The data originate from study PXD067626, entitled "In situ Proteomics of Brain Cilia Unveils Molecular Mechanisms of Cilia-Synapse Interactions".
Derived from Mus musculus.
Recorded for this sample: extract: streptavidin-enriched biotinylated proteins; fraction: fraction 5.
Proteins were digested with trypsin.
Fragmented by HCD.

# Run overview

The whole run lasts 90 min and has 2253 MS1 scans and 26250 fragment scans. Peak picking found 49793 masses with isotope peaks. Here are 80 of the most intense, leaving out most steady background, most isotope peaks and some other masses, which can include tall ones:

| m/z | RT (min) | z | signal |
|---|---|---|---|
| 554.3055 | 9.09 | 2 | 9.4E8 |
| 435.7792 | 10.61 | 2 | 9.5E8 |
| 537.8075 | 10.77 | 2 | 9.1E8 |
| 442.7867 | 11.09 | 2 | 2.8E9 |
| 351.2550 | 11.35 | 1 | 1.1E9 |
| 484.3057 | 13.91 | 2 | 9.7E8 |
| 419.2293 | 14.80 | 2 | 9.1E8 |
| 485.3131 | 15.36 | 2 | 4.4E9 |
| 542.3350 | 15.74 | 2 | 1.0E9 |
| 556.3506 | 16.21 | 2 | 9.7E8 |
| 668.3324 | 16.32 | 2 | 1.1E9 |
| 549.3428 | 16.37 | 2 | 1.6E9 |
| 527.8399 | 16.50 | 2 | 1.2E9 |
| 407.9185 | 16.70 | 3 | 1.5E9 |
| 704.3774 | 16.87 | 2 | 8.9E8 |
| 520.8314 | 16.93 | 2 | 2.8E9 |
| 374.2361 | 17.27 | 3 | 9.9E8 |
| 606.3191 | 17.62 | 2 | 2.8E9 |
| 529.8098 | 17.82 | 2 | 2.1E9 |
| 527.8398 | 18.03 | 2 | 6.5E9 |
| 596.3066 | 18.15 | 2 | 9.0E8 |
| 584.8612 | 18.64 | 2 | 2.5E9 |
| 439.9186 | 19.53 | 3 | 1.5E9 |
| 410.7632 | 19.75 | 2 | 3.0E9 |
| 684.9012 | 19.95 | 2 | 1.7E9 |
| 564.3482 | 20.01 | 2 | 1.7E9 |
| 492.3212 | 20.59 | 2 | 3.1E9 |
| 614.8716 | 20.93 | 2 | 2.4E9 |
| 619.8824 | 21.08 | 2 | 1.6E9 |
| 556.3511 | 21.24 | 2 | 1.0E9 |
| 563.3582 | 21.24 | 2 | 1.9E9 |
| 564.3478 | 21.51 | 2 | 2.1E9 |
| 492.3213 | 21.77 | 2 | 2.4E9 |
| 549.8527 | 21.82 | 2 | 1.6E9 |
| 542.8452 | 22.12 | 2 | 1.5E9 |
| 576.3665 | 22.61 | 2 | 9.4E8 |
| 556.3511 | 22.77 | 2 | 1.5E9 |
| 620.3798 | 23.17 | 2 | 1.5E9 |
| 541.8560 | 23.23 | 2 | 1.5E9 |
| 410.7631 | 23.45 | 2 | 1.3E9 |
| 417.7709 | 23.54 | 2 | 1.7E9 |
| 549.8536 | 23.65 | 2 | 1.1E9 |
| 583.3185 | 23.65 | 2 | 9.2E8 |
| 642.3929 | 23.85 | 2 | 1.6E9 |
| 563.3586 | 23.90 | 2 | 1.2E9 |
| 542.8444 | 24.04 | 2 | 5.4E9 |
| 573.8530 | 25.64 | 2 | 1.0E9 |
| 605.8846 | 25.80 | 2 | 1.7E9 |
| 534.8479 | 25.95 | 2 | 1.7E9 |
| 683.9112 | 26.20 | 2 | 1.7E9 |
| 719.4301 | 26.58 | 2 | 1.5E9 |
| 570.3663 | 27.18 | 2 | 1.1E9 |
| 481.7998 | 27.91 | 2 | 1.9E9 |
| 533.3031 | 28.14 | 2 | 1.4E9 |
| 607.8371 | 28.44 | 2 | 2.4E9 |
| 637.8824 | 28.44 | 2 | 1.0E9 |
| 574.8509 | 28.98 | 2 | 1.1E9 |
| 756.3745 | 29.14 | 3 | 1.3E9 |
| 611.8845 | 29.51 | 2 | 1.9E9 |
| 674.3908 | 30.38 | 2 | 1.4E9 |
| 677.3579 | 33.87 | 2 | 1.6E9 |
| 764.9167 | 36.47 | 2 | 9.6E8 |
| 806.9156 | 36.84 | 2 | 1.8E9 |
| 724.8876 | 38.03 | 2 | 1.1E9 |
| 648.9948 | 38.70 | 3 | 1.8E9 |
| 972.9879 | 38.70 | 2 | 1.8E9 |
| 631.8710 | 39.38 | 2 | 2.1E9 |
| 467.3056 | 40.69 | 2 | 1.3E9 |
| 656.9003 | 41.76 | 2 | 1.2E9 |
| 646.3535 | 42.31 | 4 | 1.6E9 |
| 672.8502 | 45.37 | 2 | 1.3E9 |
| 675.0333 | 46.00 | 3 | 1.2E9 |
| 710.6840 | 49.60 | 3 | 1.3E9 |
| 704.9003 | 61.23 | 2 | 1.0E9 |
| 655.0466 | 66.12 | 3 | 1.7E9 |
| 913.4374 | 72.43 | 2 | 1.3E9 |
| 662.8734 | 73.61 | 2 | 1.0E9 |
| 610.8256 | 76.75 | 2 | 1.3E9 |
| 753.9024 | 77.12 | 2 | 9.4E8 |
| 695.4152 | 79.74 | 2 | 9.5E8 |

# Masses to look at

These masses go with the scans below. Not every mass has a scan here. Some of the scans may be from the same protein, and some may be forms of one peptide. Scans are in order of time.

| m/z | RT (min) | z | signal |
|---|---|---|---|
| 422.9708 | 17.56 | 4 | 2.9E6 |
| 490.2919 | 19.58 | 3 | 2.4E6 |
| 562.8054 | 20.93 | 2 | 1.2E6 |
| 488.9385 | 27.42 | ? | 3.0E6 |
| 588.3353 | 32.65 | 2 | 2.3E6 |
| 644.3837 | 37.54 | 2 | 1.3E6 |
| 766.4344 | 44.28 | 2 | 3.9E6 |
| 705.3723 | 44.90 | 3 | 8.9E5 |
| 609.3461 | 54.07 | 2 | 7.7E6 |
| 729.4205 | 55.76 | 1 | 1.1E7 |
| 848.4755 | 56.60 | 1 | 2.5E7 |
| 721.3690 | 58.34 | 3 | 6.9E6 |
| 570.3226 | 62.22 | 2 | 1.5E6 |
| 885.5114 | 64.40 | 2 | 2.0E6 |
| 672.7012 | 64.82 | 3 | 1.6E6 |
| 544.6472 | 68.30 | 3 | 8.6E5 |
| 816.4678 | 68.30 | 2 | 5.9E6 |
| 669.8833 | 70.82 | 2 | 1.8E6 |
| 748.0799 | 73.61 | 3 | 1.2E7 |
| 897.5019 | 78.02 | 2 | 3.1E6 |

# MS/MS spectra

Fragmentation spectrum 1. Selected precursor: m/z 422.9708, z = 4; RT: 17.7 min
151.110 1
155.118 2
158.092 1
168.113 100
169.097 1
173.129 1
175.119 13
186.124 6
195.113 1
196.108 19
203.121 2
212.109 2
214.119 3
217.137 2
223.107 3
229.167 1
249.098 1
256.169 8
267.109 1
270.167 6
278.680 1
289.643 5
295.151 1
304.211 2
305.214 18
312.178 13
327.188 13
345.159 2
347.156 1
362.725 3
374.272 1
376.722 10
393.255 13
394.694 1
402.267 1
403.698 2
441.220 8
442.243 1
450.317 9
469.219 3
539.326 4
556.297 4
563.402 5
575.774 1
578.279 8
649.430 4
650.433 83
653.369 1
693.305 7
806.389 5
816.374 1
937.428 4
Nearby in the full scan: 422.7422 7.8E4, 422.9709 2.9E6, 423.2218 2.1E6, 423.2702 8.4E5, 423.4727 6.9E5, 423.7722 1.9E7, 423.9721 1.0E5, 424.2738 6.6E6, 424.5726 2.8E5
What each peak is: 175.12 is y1; 312.18 is y2; 441.22 is y3; 578.28 is y4; 289.64 is y4²⁺; 693.31 is y5; 347.16 is y5²⁺; 806.39 is y6; 403.70 is y6²⁺; 937.43 is y7; 469.22 is y7²⁺; 575.77 is y9²⁺; 402.27 is b1; 539.33 is b2; 270.17 is b2²⁺; 653.37 is b3; 327.19 is b3²⁺; 376.72 is b4²⁺; 442.24 is b5²⁺; 556.30 is b7²⁺; 158.09 is y1-NH3; 295.15 is y2-NH3; 212.11 is y3-H2O²⁺; 394.69 is y6-H2O²⁺; 374.27 is a1; 345.16 is int. NVM; 305.21 is tag ion
Putative peptide: [+304.2071]-PHNVMIDHEHR
Certainty: 0.99
Other contenders: n/a
Protein: Casein kinase II subunit alpha (Csnk2a1, Q60737)

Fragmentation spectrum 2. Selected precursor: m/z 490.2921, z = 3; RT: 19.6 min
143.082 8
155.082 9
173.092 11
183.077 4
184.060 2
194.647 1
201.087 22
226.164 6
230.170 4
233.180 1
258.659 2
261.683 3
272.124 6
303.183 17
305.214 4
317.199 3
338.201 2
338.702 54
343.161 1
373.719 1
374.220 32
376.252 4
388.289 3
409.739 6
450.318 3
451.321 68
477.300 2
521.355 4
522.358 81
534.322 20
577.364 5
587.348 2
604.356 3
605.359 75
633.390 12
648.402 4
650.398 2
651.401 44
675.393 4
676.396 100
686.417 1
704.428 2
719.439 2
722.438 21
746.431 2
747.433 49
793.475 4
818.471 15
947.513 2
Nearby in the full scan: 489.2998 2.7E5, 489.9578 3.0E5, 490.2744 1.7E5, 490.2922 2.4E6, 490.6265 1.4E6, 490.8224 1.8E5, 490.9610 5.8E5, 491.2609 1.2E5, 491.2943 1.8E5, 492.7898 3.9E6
What each peak is: 451.32 is y1; 226.16 is y1²⁺; 522.36 is y2; 261.68 is y2²⁺; 651.40 is y3; 722.44 is y4; 793.48 is y5; 376.25 is b1; 477.30 is b2; 534.32 is b3; 605.36 is b4; 676.40 is b5; 747.43 is b6; 818.47 is b7; 947.51 is b8; 633.39 is y3-H2O; 317.20 is y3-H2O²⁺; 704.43 is y4-H2O; 587.35 is b4-H2O; 577.36 is a4; 648.40 is a5; 719.44 is a6; 143.08 is int. AA; 173.09 is int. AE-CO; 183.08 is int. AE-H2O; 201.09 is int. AE; 272.12 is int. AAE; 343.16 is int. AAAE; 305.21 is tag ion
Putative peptide: [+304.2071]-ATGAAAAEAK[+304.2071]
Certainty: 0.99
Other contenders: n/a
Protein: ATP-binding cassette sub-family F member 1 (Abcf1, Q6P542)

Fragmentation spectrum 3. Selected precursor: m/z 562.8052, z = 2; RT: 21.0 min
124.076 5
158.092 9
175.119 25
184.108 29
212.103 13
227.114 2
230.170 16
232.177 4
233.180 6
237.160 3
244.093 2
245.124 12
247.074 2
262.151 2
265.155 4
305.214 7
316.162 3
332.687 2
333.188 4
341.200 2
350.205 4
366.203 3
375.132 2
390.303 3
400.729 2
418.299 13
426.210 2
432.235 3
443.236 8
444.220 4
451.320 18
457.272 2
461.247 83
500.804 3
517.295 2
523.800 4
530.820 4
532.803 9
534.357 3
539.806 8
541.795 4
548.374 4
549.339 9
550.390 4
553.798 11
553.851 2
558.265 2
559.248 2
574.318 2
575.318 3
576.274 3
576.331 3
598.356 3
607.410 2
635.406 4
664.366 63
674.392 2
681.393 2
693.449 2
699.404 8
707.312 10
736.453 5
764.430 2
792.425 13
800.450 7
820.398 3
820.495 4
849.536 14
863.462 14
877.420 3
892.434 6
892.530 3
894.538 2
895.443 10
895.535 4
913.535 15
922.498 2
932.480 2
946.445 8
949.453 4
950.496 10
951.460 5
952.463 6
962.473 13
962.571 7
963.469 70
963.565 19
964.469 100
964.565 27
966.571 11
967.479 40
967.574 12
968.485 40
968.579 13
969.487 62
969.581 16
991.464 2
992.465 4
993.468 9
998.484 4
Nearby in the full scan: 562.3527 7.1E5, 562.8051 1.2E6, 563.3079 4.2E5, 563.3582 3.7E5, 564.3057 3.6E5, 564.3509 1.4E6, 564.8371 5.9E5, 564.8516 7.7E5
What each peak is: 175.12 is y1; 262.15 is y2; 333.19 is y3; 461.25 is y4; 576.27 is y5; 707.31 is y6; 418.30 is b1; 549.34 is b2; 664.37 is b3; 792.43 is b4; 863.46 is b5; 950.50 is b6; 158.09 is y1-NH3; 245.12 is y2-NH3; 316.16 is y3-NH3; 443.24 is y4-H2O; 444.22 is y4-NH3; 558.27 is y5-H2O; 559.25 is y5-NH3; 932.48 is b6-H2O; 390.30 is a1; 764.43 is a4; 922.50 is a6; 553.80 is precursor-H2O²⁺; 375.13 is int. MDQ; 305.21 is tag ion
Putative peptide: [+304.2071]-LMDQASR
Certainty: 0.99
Other contenders: n/a
Protein: N-alpha-acetyltransferase 10 (Naa10, Q9QY36) (or a close relative)

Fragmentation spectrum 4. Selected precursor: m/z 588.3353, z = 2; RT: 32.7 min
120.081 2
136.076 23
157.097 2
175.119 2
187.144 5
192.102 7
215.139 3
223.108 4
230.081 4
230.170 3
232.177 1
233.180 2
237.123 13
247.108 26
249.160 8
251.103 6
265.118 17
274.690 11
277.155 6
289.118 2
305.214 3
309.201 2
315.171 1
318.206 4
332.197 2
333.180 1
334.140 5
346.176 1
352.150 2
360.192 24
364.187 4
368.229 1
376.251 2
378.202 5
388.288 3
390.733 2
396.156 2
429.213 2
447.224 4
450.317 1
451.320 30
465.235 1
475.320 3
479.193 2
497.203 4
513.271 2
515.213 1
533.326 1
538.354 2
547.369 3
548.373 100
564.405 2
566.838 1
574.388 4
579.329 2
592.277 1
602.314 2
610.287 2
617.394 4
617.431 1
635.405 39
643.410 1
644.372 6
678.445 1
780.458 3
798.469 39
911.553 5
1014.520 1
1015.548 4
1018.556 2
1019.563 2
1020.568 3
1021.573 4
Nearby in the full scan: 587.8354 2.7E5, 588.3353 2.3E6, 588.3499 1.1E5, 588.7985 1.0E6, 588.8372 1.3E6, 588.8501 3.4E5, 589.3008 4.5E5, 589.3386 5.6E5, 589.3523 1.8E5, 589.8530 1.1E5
What each peak is: 451.32 is y1; 548.37 is y2; 635.41 is y3; 798.47 is y4; 911.55 is y5; 265.12 is b2; 378.20 is b3; 617.39 is y3-H2O; 780.46 is y4-H2O; 390.73 is y4-H2O²⁺; 247.11 is b2-H2O; 360.19 is b3-H2O; 610.29 is b5-H2O; 237.12 is a2; 579.33 is precursor-H2O²⁺; 187.14 is int. TI-CO; 215.14 is int. TI; 223.11 is int. YS-CO; 249.16 is int. IY-CO; 251.10 is int. YS; 277.16 is int. IY; 346.18 is int. IYS-H2O; 364.19 is int. IYS; 465.24 is int. TIYS; 136.08 is immonium Y; 305.21 is tag ion
Putative peptide: YTIYSPK[+304.2071]
Certainty: 0.99
Other contenders: n/a
Protein: Leucine--tRNA ligase, cytoplasmic (Lars1, Q8BMJ2)

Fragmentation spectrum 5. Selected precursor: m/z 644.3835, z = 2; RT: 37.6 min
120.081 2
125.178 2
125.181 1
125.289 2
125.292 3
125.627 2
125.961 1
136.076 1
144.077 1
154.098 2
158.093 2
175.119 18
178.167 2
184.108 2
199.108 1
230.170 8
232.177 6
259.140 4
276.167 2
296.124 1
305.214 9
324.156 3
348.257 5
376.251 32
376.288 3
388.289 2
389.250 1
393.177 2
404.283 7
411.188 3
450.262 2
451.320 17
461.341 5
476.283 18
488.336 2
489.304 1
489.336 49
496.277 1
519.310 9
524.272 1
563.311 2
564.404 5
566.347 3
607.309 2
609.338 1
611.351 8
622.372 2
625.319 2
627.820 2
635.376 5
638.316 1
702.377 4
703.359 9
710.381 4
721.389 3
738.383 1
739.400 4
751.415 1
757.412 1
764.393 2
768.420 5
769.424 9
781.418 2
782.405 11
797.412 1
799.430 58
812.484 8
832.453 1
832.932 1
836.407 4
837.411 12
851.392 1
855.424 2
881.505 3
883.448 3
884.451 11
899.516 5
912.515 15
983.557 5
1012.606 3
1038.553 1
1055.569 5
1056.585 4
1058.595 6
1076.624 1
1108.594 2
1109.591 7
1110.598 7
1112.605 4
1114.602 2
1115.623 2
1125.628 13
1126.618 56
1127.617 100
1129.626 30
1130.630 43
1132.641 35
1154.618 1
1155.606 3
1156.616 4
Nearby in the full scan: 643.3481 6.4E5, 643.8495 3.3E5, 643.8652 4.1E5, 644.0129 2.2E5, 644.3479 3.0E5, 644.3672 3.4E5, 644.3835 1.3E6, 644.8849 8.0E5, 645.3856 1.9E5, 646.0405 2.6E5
What each peak is: 175.12 is y1; 276.17 is y2; 389.25 is y3; 476.28 is y4; 702.38 is y6; 799.43 is y7; 912.52 is y8; 376.25 is b1; 489.34 is b2; 812.48 is b5; 899.52 is b6; 1012.61 is b7; 158.09 is y1-NH3; 259.14 is y2-NH3; 781.42 is y7-H2O; 782.41 is y7-NH3; 881.51 is b6-H2O; 348.26 is a1; 461.34 is a2; 635.38 is precursor-H2O²⁺; 324.16 is int. PPE; 411.19 is int. PPES; 524.27 is int. PPESL; 625.32 is int. PPESLT; 305.21 is tag ion
Putative peptide: [+304.2071]-AIPPESLTR
Certainty: 0.99
Other contenders: n/a
Protein: MICOS complex subunit Mic60 (Immt, Q8CAQ8)

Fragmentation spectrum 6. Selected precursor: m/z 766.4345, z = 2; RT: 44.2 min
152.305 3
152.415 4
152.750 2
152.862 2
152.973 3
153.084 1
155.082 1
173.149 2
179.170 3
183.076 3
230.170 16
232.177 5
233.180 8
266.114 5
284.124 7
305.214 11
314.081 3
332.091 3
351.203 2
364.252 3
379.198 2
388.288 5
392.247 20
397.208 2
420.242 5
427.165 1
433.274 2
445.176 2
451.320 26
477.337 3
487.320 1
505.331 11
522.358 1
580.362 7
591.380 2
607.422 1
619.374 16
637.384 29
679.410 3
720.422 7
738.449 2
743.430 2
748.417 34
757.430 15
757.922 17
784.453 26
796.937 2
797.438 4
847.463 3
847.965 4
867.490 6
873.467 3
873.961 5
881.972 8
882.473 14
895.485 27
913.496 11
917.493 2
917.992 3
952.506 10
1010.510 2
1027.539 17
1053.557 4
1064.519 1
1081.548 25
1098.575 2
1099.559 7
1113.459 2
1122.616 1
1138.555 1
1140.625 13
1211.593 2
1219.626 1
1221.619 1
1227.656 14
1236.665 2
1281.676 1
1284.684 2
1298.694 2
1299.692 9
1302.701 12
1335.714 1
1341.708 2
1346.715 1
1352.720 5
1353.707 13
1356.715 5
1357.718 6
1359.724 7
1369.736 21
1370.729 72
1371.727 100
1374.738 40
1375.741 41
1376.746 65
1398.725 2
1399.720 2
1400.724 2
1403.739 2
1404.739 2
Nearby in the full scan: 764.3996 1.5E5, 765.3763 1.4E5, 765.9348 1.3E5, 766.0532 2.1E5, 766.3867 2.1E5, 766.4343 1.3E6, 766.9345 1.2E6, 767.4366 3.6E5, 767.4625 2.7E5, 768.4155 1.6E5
What each peak is: 451.32 is y1; 580.36 is y2; 637.38 is y3; 784.45 is y4; 913.50 is y5; 1027.54 is y6; 1140.63 is y7; 392.25 is b1; 505.33 is b2; 619.37 is b3; 748.42 is b4; 895.49 is b5; 952.51 is b6; 1081.55 is b7; 1010.51 is y6-NH3; 1122.62 is y7-H2O; 487.32 is b2-H2O; 1064.52 is b7-NH3; 364.25 is a1; 477.34 is a2; 591.38 is a3; 720.42 is a4; 867.49 is a5; 1053.56 is a7; 757.43 is precursor-H2O²⁺; 757.92 is precursor-NH3²⁺; 305.21 is tag ion
Putative peptide: [+304.2071]-SLNEFGEK[+304.2071]
Certainty: 0.99
Other contenders: n/a
Protein: Threonine--tRNA ligase 1, cytoplasmic (Tars1, Q9D0R2)

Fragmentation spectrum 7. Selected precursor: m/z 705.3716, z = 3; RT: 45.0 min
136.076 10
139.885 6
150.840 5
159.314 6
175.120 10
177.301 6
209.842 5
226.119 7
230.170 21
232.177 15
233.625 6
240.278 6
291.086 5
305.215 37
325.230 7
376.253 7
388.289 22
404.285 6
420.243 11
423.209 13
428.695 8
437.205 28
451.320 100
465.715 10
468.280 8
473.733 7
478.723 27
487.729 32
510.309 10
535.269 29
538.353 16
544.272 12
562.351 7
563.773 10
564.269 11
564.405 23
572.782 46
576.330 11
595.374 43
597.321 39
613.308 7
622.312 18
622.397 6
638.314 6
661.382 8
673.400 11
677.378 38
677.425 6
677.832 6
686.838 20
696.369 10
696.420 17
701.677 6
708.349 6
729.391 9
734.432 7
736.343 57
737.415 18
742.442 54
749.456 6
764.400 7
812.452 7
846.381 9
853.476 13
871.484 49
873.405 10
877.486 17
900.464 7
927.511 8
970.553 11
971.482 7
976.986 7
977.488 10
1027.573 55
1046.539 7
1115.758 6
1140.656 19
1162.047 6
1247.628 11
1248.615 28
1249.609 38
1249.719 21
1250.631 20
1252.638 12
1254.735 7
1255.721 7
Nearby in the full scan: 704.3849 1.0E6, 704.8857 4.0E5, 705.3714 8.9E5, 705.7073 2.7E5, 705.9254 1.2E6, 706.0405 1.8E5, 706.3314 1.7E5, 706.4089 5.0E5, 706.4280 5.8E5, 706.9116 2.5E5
What each peak is: 451.32 is y1; 538.35 is y2; 595.37 is y3; 742.44 is y4; 871.48 is y5; 970.55 is y6; 1027.57 is y7; 1140.66 is y8; 420.24 is b1; 535.27 is b2; 736.34 is b4; 873.41 is b5; 437.21 is b5²⁺; 487.73 is b6²⁺; 544.27 is b7²⁺; 572.78 is b8²⁺; 686.84 is b10²⁺; 853.48 is y5-H2O; 428.70 is b5-NH3²⁺; 478.72 is b6-H2O²⁺; 563.77 is b8-H2O²⁺; 564.27 is b8-NH3²⁺; 613.31 is b9-H2O²⁺; 677.83 is b10-H2O²⁺; 708.35 is a4; 305.22 is tag ion
Putative peptide: [+304.2071]-DDSNHTIGVEFGSK[+304.2071]
Certainty: 0.99
Other contenders: n/a
Protein: Ras-related protein Rab-4A (Rab4a, P56371)

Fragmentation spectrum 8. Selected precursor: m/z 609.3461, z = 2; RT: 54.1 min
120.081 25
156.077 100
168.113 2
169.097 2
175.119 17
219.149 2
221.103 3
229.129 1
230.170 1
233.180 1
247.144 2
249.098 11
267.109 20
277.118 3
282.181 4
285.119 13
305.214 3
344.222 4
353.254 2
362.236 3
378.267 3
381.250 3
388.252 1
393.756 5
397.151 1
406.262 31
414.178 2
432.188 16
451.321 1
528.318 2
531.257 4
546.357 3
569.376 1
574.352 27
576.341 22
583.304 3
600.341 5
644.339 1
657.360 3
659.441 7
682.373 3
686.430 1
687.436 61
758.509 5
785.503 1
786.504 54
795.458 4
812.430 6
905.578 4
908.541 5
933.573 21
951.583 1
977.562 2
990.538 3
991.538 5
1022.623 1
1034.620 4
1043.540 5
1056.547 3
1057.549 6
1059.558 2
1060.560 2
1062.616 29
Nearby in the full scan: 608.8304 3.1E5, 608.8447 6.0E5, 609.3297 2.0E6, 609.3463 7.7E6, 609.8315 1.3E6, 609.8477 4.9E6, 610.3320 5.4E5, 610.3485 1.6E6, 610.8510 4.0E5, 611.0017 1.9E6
What each peak is: 156.08 is y1; 285.12 is y2; 432.19 is y3; 531.26 is y4; 644.34 is y5; 812.43 is y7; 406.26 is b1; 574.35 is b3; 687.44 is b4; 786.50 is b5; 933.57 is b6; 1062.62 is b7; 267.11 is y2-H2O; 414.18 is y3-H2O; 378.27 is a1; 546.36 is a3; 659.44 is a4; 758.51 is a5; 905.58 is a6; 1034.62 is a7; 600.34 is precursor-H2O²⁺; 169.10 is int. PA; 219.15 is int. VF-CO; 247.14 is int. VF; 277.12 is int. FE; 282.18 is int. PAL; 381.25 is int. PALV; 528.32 is int. PALVF; 657.36 is int. PALVFE; 120.08 is immonium F; 305.21 is tag ion
Putative peptide: [+304.2071]-TPALVFEH
Certainty: 0.99
Other contenders: n/a
Protein: Casein kinase II subunit alpha (Csnk2a1, Q60737)

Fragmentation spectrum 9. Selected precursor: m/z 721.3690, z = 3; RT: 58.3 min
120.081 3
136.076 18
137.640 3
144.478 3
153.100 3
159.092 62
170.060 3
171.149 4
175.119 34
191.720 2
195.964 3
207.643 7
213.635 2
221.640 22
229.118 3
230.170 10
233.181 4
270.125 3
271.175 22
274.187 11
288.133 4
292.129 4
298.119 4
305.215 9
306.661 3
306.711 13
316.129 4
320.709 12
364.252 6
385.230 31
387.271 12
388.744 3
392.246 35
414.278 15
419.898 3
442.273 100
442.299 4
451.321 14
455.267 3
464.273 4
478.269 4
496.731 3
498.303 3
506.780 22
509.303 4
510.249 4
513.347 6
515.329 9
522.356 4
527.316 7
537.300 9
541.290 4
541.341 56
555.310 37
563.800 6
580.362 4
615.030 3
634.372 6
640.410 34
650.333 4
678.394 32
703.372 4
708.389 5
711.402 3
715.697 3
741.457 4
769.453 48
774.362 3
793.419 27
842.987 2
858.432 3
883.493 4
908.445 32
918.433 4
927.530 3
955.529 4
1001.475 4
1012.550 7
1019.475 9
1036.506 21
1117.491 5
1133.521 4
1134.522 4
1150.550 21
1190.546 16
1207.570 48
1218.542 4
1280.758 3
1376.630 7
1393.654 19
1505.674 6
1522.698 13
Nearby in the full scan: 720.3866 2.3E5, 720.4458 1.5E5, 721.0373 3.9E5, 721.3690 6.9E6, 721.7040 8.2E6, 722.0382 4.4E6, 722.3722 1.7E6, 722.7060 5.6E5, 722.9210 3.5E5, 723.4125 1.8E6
What each peak is: 175.12 is y1; 274.19 is y2; 387.27 is y3; 515.33 is y4; 678.39 is y5; 793.42 is y6; 908.45 is y7; 1036.51 is y8; 1150.55 is y9; 1207.57 is y10; 1393.65 is y11; 1522.70 is y12; 442.27 is b1; 221.64 is b1²⁺; 541.34 is b2; 271.18 is b2²⁺; 640.41 is b3; 320.71 is b3²⁺; 769.45 is b4; 385.23 is b4²⁺; 955.53 is b5; 478.27 is b5²⁺; 1012.55 is b6; 506.78 is b6²⁺; 563.80 is b7²⁺; 498.30 is y4-NH3; 1019.48 is y8-NH3; 1133.52 is y9-NH3; 1190.55 is y10-NH3; 1376.63 is y11-NH3; 1505.67 is y12-NH3; 414.28 is a1; 513.35 is a2; 741.46 is a4; 715.70 is precursor-NH3³⁺; 229.12 is int. VE; 288.13 is int. EW-CO; 292.13 is int. YQ; 298.12 is int. EW-H2O; 316.13 is int. EW; 136.08 is immonium Y; 159.09 is immonium W; 305.22 is tag ion; 1134.52 is y9-NH3 M+1
Putative peptide: [+304.2071]-HVVEWGNQDDYQLVR
Certainty: 0.99
Other contenders: n/a
Protein: Casein kinase II subunit alpha (Csnk2a1, Q60737)

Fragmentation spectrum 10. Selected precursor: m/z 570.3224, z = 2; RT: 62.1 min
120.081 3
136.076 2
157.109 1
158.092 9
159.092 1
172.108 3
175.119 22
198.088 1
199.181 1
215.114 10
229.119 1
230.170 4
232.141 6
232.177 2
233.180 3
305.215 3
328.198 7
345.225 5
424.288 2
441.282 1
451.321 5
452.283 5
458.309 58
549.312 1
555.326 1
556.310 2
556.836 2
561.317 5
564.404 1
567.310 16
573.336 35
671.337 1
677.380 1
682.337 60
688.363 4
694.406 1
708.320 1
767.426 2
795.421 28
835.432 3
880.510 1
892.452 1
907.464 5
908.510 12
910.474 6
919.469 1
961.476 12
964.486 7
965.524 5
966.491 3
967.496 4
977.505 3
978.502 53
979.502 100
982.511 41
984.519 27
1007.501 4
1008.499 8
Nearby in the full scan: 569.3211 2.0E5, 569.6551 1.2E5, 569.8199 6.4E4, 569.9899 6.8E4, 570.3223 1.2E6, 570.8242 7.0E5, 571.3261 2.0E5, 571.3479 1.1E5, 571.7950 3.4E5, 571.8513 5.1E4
What each peak is: 175.12 is y1; 232.14 is y2; 345.23 is y3; 458.31 is y4; 573.34 is y5; 688.36 is y6; 452.28 is b1; 567.31 is b2; 682.34 is b3; 795.42 is b4; 908.51 is b5; 965.52 is b6; 157.11 is y1-H2O; 158.09 is y1-NH3; 215.11 is y2-NH3; 328.20 is y3-NH3; 441.28 is y4-NH3; 555.33 is y5-H2O; 556.31 is y5-NH3; 671.34 is y6-NH3; 424.29 is a1; 767.43 is a4; 880.51 is a5; 561.32 is precursor-H2O²⁺; 229.12 is int. DI; 120.08 is immonium F; 305.22 is tag ion
Putative peptide: [+304.2071]-FN[+0.9840]DILGR
Certainty: 0.99
Other contenders: n/a
Protein: Casein kinase II subunit alpha (Csnk2a1, Q60737)

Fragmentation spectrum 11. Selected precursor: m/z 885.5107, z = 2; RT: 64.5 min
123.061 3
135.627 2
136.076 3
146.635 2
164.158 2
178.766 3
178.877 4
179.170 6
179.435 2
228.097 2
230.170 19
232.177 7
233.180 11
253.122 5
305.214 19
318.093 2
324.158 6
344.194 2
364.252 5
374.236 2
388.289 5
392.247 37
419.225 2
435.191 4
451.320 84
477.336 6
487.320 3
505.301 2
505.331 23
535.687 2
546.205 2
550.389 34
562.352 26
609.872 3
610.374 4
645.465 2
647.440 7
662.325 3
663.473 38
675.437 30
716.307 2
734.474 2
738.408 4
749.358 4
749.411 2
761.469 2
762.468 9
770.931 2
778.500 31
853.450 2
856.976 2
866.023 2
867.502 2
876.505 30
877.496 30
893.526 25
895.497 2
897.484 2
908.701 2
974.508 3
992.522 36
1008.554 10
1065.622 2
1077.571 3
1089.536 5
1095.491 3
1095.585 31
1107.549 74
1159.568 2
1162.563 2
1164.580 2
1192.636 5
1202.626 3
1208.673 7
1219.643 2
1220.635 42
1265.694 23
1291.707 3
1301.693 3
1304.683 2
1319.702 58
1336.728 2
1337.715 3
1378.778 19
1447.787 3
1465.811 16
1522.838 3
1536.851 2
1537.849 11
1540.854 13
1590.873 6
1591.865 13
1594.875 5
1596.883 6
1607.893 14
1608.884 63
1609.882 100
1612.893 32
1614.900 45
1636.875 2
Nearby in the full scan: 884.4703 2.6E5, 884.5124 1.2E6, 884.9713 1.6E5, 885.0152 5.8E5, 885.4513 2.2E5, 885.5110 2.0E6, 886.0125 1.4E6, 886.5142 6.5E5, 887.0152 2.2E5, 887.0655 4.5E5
What each peak is: 451.32 is y1; 550.39 is y2; 663.47 is y3; 778.50 is y4; 893.53 is y5; 1008.55 is y6; 1095.59 is y7; 1208.67 is y8; 1265.69 is y9; 1378.78 is y10; 392.25 is b1; 505.33 is b2; 562.35 is b3; 675.44 is b4; 762.47 is b5; 877.50 is b6; 992.52 is b7; 1107.55 is b8; 1220.64 is b9; 1319.70 is b10; 645.47 is y3-H2O; 761.47 is y4-NH3; 1077.57 is y7-H2O; 487.32 is b2-H2O; 974.51 is b7-H2O; 1089.54 is b8-H2O; 1202.63 is b9-H2O; 1301.69 is b10-H2O; 364.25 is a1; 477.34 is a2; 647.44 is a4; 734.47 is a5; 1192.64 is a9; 1291.71 is a10; 876.51 is precursor-H2O²⁺; 318.09 is int. SDD; 305.21 is tag ion
Putative peptide: [+304.2071]-SLGLSDDDIVK[+304.2071]
Certainty: 0.99
Other contenders: n/a
Protein: Leucine--tRNA ligase, cytoplasmic (Lars1, Q8BMJ2)

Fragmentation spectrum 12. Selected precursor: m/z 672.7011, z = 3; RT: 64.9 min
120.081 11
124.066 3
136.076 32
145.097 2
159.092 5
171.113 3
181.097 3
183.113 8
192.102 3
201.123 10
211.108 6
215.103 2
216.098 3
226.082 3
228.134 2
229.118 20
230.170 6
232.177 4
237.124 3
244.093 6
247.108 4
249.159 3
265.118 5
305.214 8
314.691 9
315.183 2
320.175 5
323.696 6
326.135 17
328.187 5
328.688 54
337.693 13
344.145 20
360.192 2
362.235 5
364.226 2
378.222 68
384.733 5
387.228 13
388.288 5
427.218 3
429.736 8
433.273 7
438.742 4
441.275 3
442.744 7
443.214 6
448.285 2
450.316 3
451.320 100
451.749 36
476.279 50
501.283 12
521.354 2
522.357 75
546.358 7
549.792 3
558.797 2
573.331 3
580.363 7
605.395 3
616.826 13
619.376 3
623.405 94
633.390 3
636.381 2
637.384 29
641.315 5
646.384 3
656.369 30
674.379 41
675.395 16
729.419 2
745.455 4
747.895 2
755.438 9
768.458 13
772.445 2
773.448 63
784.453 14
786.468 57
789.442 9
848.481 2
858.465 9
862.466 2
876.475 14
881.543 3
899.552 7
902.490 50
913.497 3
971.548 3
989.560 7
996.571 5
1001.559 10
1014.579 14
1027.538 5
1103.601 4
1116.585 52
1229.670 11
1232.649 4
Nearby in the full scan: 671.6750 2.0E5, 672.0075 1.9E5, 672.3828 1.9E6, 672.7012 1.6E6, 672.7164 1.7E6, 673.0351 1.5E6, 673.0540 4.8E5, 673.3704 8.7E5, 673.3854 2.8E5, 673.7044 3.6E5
Against scan 6, the neutral mass is about 484.23 Da heavier. Recurring here: that scan's y1, y2, y3, y4, y5 and y6. Shifted by that mass: scan 6's b1 to 876.48 (b5 here), b2 to 989.56 (b6 here), b3 to 1103.60 (b7 here), b4 to 1232.65 (b8 here).
What each peak is: 451.32 is y1; 580.36 is y2; 637.38 is y3; 784.45 is y4; 913.50 is y5; 1027.54 is y6; 433.27 is b1; 546.36 is b2; 675.40 is b3; 789.44 is b4; 876.48 is b5; 989.56 is b6; 1103.60 is b7; 1232.65 is b8; 619.38 is y3-H2O; 858.47 is b5-H2O; 971.55 is b6-H2O; 848.48 is a5; 120.08 is immonium F; 305.21 is tag ion
Putative peptide: [+304.2071]-QLENSLNEFGEK[+304.2071]
Certainty: 0.99
Other contenders: n/a
Protein: Threonine--tRNA ligase 1, cytoplasmic (Tars1, Q9D0R2)

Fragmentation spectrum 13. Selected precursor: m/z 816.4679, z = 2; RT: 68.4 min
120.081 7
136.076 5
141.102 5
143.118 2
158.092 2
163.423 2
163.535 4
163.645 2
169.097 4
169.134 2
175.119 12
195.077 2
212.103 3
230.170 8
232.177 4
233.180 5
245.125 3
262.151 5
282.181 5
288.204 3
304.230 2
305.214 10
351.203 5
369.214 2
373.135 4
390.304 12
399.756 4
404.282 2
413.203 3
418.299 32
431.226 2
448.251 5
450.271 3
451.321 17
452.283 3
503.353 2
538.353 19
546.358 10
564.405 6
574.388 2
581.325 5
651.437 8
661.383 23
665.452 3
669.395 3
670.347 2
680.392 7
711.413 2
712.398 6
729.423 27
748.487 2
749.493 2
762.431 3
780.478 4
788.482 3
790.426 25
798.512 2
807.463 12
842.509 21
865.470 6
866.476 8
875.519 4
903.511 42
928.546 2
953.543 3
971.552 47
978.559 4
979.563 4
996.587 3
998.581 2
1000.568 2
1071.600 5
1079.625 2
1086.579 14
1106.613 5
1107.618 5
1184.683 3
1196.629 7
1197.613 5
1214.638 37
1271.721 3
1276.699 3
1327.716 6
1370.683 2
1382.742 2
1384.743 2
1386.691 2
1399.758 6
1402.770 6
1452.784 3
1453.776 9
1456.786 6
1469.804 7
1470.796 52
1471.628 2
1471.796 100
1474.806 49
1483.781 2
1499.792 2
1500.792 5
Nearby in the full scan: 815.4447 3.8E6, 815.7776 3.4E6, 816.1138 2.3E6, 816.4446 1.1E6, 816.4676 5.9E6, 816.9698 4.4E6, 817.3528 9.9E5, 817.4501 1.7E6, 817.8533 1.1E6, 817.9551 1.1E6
What each peak is: 175.12 is y1; 262.15 is y2; 448.25 is y4; 729.42 is y7; 842.51 is y8; 971.55 is y9; 1086.58 is y10; 1214.64 is y11; 418.30 is b1; 546.36 is b2; 661.38 is b3; 790.43 is b4; 903.51 is b5; 1000.57 is b6; 1071.60 is b7; 1184.68 is b8; 1271.72 is b9; 158.09 is y1-NH3; 245.13 is y2-NH3; 431.23 is y4-NH3; 711.41 is y7-H2O; 712.40 is y7-NH3; 953.54 is y9-H2O; 1196.63 is y11-H2O; 1197.61 is y11-NH3; 390.30 is a1; 762.43 is a4; 875.52 is a5; 807.46 is precursor-H2O²⁺; 141.10 is int. PA-CO; 169.10 is int. PA; 282.18 is int. IPA; 369.21 is int. PALS; 373.14 is int. QDE; 305.21 is tag ion
Putative peptide: [+304.2071]-IQDEIPALSVSR
Certainty: 0.99
Other contenders: n/a
Protein: 26S proteasome regulatory subunit 6B (Psmc4, P54775)

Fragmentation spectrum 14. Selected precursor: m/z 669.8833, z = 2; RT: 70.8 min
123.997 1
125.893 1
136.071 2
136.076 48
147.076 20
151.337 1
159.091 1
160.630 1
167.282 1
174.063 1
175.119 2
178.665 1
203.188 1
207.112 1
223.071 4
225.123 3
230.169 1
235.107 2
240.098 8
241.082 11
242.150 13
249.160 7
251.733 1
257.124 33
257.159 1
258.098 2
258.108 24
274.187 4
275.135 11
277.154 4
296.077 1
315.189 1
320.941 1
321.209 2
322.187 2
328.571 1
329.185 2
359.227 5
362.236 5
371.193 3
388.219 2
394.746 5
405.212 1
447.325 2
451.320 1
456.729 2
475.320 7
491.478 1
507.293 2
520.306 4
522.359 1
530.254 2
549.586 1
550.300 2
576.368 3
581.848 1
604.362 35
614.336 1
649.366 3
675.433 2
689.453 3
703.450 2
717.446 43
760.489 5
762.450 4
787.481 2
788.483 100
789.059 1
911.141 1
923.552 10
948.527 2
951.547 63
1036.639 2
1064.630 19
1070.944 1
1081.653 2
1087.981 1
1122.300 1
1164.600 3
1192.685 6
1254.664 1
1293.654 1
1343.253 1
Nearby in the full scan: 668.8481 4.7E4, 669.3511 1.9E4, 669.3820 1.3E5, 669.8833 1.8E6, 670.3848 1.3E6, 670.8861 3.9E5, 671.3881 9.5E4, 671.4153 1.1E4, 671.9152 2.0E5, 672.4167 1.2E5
What each peak is: 147.08 is y1; 275.14 is y2; 388.22 is y3; 362.24 is b1; 475.32 is b2; 604.36 is b3; 717.45 is b4; 788.48 is b5; 951.55 is b6; 1064.63 is b7; 1192.69 is b8; 257.12 is y2-H2O; 258.11 is y2-NH3; 371.19 is y3-NH3; 447.33 is a2; 576.37 is a3; 689.45 is a4; 760.49 is a5; 923.55 is a6; 1036.64 is a7; 207.11 is int. AY-CO; 235.11 is int. AY; 242.15 is int. LQ; 249.16 is int. YL-CO; 277.15 is int. YL; 405.21 is int. YLQ; 136.08 is immonium Y
Putative peptide: [+304.2071]-GIELAYLQQ
Certainty: 0.99
Other contenders: n/a
Protein: Deoxyguanosine kinase, mitochondrial (Dguok, Q9QX60)

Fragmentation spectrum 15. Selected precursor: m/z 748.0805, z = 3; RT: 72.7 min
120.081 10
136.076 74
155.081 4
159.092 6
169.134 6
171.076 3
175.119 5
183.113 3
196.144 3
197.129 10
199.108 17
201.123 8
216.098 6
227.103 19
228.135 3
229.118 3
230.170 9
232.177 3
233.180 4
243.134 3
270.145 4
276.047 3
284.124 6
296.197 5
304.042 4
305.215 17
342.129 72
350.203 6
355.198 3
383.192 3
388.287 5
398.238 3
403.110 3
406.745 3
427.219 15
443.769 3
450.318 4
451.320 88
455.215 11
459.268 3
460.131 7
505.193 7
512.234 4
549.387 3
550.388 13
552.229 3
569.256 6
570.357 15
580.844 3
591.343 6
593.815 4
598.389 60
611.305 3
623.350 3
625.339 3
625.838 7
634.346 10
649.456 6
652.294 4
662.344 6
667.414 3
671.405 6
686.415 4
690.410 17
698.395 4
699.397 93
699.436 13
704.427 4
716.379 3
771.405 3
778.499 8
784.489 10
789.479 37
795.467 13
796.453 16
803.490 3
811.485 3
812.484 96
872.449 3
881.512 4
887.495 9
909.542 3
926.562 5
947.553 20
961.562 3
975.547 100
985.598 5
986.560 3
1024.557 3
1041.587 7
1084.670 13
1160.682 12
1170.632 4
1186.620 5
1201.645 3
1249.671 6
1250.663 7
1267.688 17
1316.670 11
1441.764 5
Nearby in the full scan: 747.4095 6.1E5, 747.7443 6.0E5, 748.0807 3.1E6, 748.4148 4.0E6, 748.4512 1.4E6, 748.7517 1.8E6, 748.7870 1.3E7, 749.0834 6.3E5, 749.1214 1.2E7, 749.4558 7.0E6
What each peak is: 451.32 is y1; 598.39 is y2; 699.44 is y3; 926.56 is y5; 1041.59 is y6; 1170.63 is y7; 1267.69 is y8; 634.35 is y8²⁺; 570.36 is b3; 699.40 is b4; 812.48 is b5; 975.55 is b6; 1201.65 is b8; 1316.67 is b9; 795.47 is y4-H2O; 796.45 is y4-NH3; 398.24 is y4-H2O²⁺; 909.54 is y5-NH3; 1024.56 is y6-NH3; 1249.67 is y8-H2O; 1250.66 is y8-NH3; 625.34 is y8-H2O²⁺; 625.84 is y8-NH3²⁺; 671.41 is a4; 784.49 is a5; 947.55 is a6; 199.11 is int. PE-CO; 201.12 is int. DI-CO; 216.10 is int. NT; 227.10 is int. PE; 228.14 is int. IN; 229.12 is int. DI; 243.13 is int. EL; 342.13 is int. PED; 455.22 is int. PEDI; 505.19 is int. YPED; 569.26 is int. PEDIN; 120.08 is immonium F; 136.08 is immonium Y; 305.22 is tag ion
Putative peptide: [+304.2071]-PPAELYPEDINTFK[+304.2071]
Certainty: 0.99
Other contenders: n/a
Protein: MICOS complex subunit Mic60 (Immt, Q8CAQ8)

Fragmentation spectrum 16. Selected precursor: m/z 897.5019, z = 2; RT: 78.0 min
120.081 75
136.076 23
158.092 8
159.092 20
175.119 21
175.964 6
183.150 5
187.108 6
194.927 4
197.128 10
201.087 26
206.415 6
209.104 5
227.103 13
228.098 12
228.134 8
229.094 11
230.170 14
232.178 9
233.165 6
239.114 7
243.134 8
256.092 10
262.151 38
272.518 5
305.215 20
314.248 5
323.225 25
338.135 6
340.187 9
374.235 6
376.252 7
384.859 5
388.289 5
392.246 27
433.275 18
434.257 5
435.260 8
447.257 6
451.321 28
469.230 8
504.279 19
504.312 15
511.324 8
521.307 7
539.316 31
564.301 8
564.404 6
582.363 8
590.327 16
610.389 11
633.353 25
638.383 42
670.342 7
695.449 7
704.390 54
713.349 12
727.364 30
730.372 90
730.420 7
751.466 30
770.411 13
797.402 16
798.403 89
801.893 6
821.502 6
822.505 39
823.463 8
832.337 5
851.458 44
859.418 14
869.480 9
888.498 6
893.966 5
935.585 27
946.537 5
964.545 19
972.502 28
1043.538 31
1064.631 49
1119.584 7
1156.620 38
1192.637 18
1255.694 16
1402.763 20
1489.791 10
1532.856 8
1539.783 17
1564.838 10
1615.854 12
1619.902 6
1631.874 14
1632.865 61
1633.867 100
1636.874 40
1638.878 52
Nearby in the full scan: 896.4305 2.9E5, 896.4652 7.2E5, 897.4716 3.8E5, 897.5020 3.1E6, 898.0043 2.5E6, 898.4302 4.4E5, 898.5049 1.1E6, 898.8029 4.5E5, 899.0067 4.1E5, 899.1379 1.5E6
What each peak is: 175.12 is y1; 262.15 is y2; 504.28 is y4; 730.37 is y6; 859.42 is y7; 972.50 is y8; 1043.54 is y9; 1156.62 is y10; 1255.69 is y11; 1402.76 is y12; 392.25 is b1; 539.32 is b2; 638.38 is b3; 751.47 is b4; 822.51 is b5; 935.59 is b6; 1064.63 is b7; 1532.86 is b11; 1619.90 is b12; 158.09 is y1-NH3; 713.35 is y6-NH3; 521.31 is b2-H2O; 511.32 is a2; 610.39 is a3; 888.50 is precursor-H2O²⁺; 340.19 is int. LEP; 469.23 is int. LEPE; 120.08 is immonium F; 305.22 is tag ion
Putative peptide: [+304.2071]-SFVLALEPELESR
Certainty: 0.99
Other contenders: n/a
Protein: Dolichyl-diphosphooligosaccharide--protein glycosyltransferase subunit 1 (Rpn1, Q91YQ5)

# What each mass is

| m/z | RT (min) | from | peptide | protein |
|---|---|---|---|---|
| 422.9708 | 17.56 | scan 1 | [+304.2071]-PHNVMIDHEHR | Csnk2a1 |
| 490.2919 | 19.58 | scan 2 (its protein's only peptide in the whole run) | [+304.2071]-ATGAAAAEAK[+304.2071] | Abcf1 (rests on one peptide) |
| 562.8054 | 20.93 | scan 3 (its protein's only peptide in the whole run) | [+304.2071]-LMDQASR | Naa10 (or a close relative) (rests on one peptide) |
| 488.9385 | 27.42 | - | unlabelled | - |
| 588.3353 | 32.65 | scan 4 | YTIYSPK[+304.2071] | Lars1 |
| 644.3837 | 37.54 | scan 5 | [+304.2071]-AIPPESLTR | Immt |
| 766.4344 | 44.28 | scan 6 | [+304.2071]-SLNEFGEK[+304.2071] | Tars1 |
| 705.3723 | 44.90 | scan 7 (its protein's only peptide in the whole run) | [+304.2071]-DDSNHTIGVEFGSK[+304.2071] | Rab4a (rests on one peptide) |
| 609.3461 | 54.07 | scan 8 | [+304.2071]-TPALVFEH | Csnk2a1 |
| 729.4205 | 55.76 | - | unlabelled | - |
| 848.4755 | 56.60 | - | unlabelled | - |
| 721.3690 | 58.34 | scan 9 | [+304.2071]-HVVEWGNQDDYQLVR | Csnk2a1 |
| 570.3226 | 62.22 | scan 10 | [+304.2071]-FN[+0.9840]DILGR | Csnk2a1 |
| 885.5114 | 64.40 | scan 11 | [+304.2071]-SLGLSDDDIVK[+304.2071] | Lars1 |
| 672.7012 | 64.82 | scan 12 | [+304.2071]-QLENSLNEFGEK[+304.2071] | Tars1 |
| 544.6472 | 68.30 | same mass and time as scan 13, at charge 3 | [+304.2071]-IQDEIPALSVSR | Psmc4 |
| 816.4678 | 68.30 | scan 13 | [+304.2071]-IQDEIPALSVSR | Psmc4 |
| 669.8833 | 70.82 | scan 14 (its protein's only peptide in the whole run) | [+304.2071]-GIELAYLQQ | Dguok (rests on one peptide) |
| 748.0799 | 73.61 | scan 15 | [+304.2071]-PPAELYPEDINTFK[+304.2071] | Immt |
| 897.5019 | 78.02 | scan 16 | [+304.2071]-SFVLALEPELESR | Rpn1 |

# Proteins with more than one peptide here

- Scans 1, 8, 9 and 10: 4 peptides of Casein kinase II subunit alpha (Csnk2a1, Q60737). These scans cover residues 29-43, 108-115, 159-169 and 269-275 of its 391 residues.
- Scans 4 and 11: 2 peptides of Leucine--tRNA ligase, cytoplasmic (Lars1, Q8BMJ2). These scans cover residues 165-175 and 239-245 of its 1178 residues.
- Scans 5 and 15: 2 peptides of MICOS complex subunit Mic60 (Immt, Q8CAQ8). These scans cover residues 614-622 and 675-688 of its 757 residues.
- Scans 6 and 12: 2 peptides of Threonine--tRNA ligase 1, cytoplasmic (Tars1, Q9D0R2). These scans cover residues 517-528 of its 722 residues.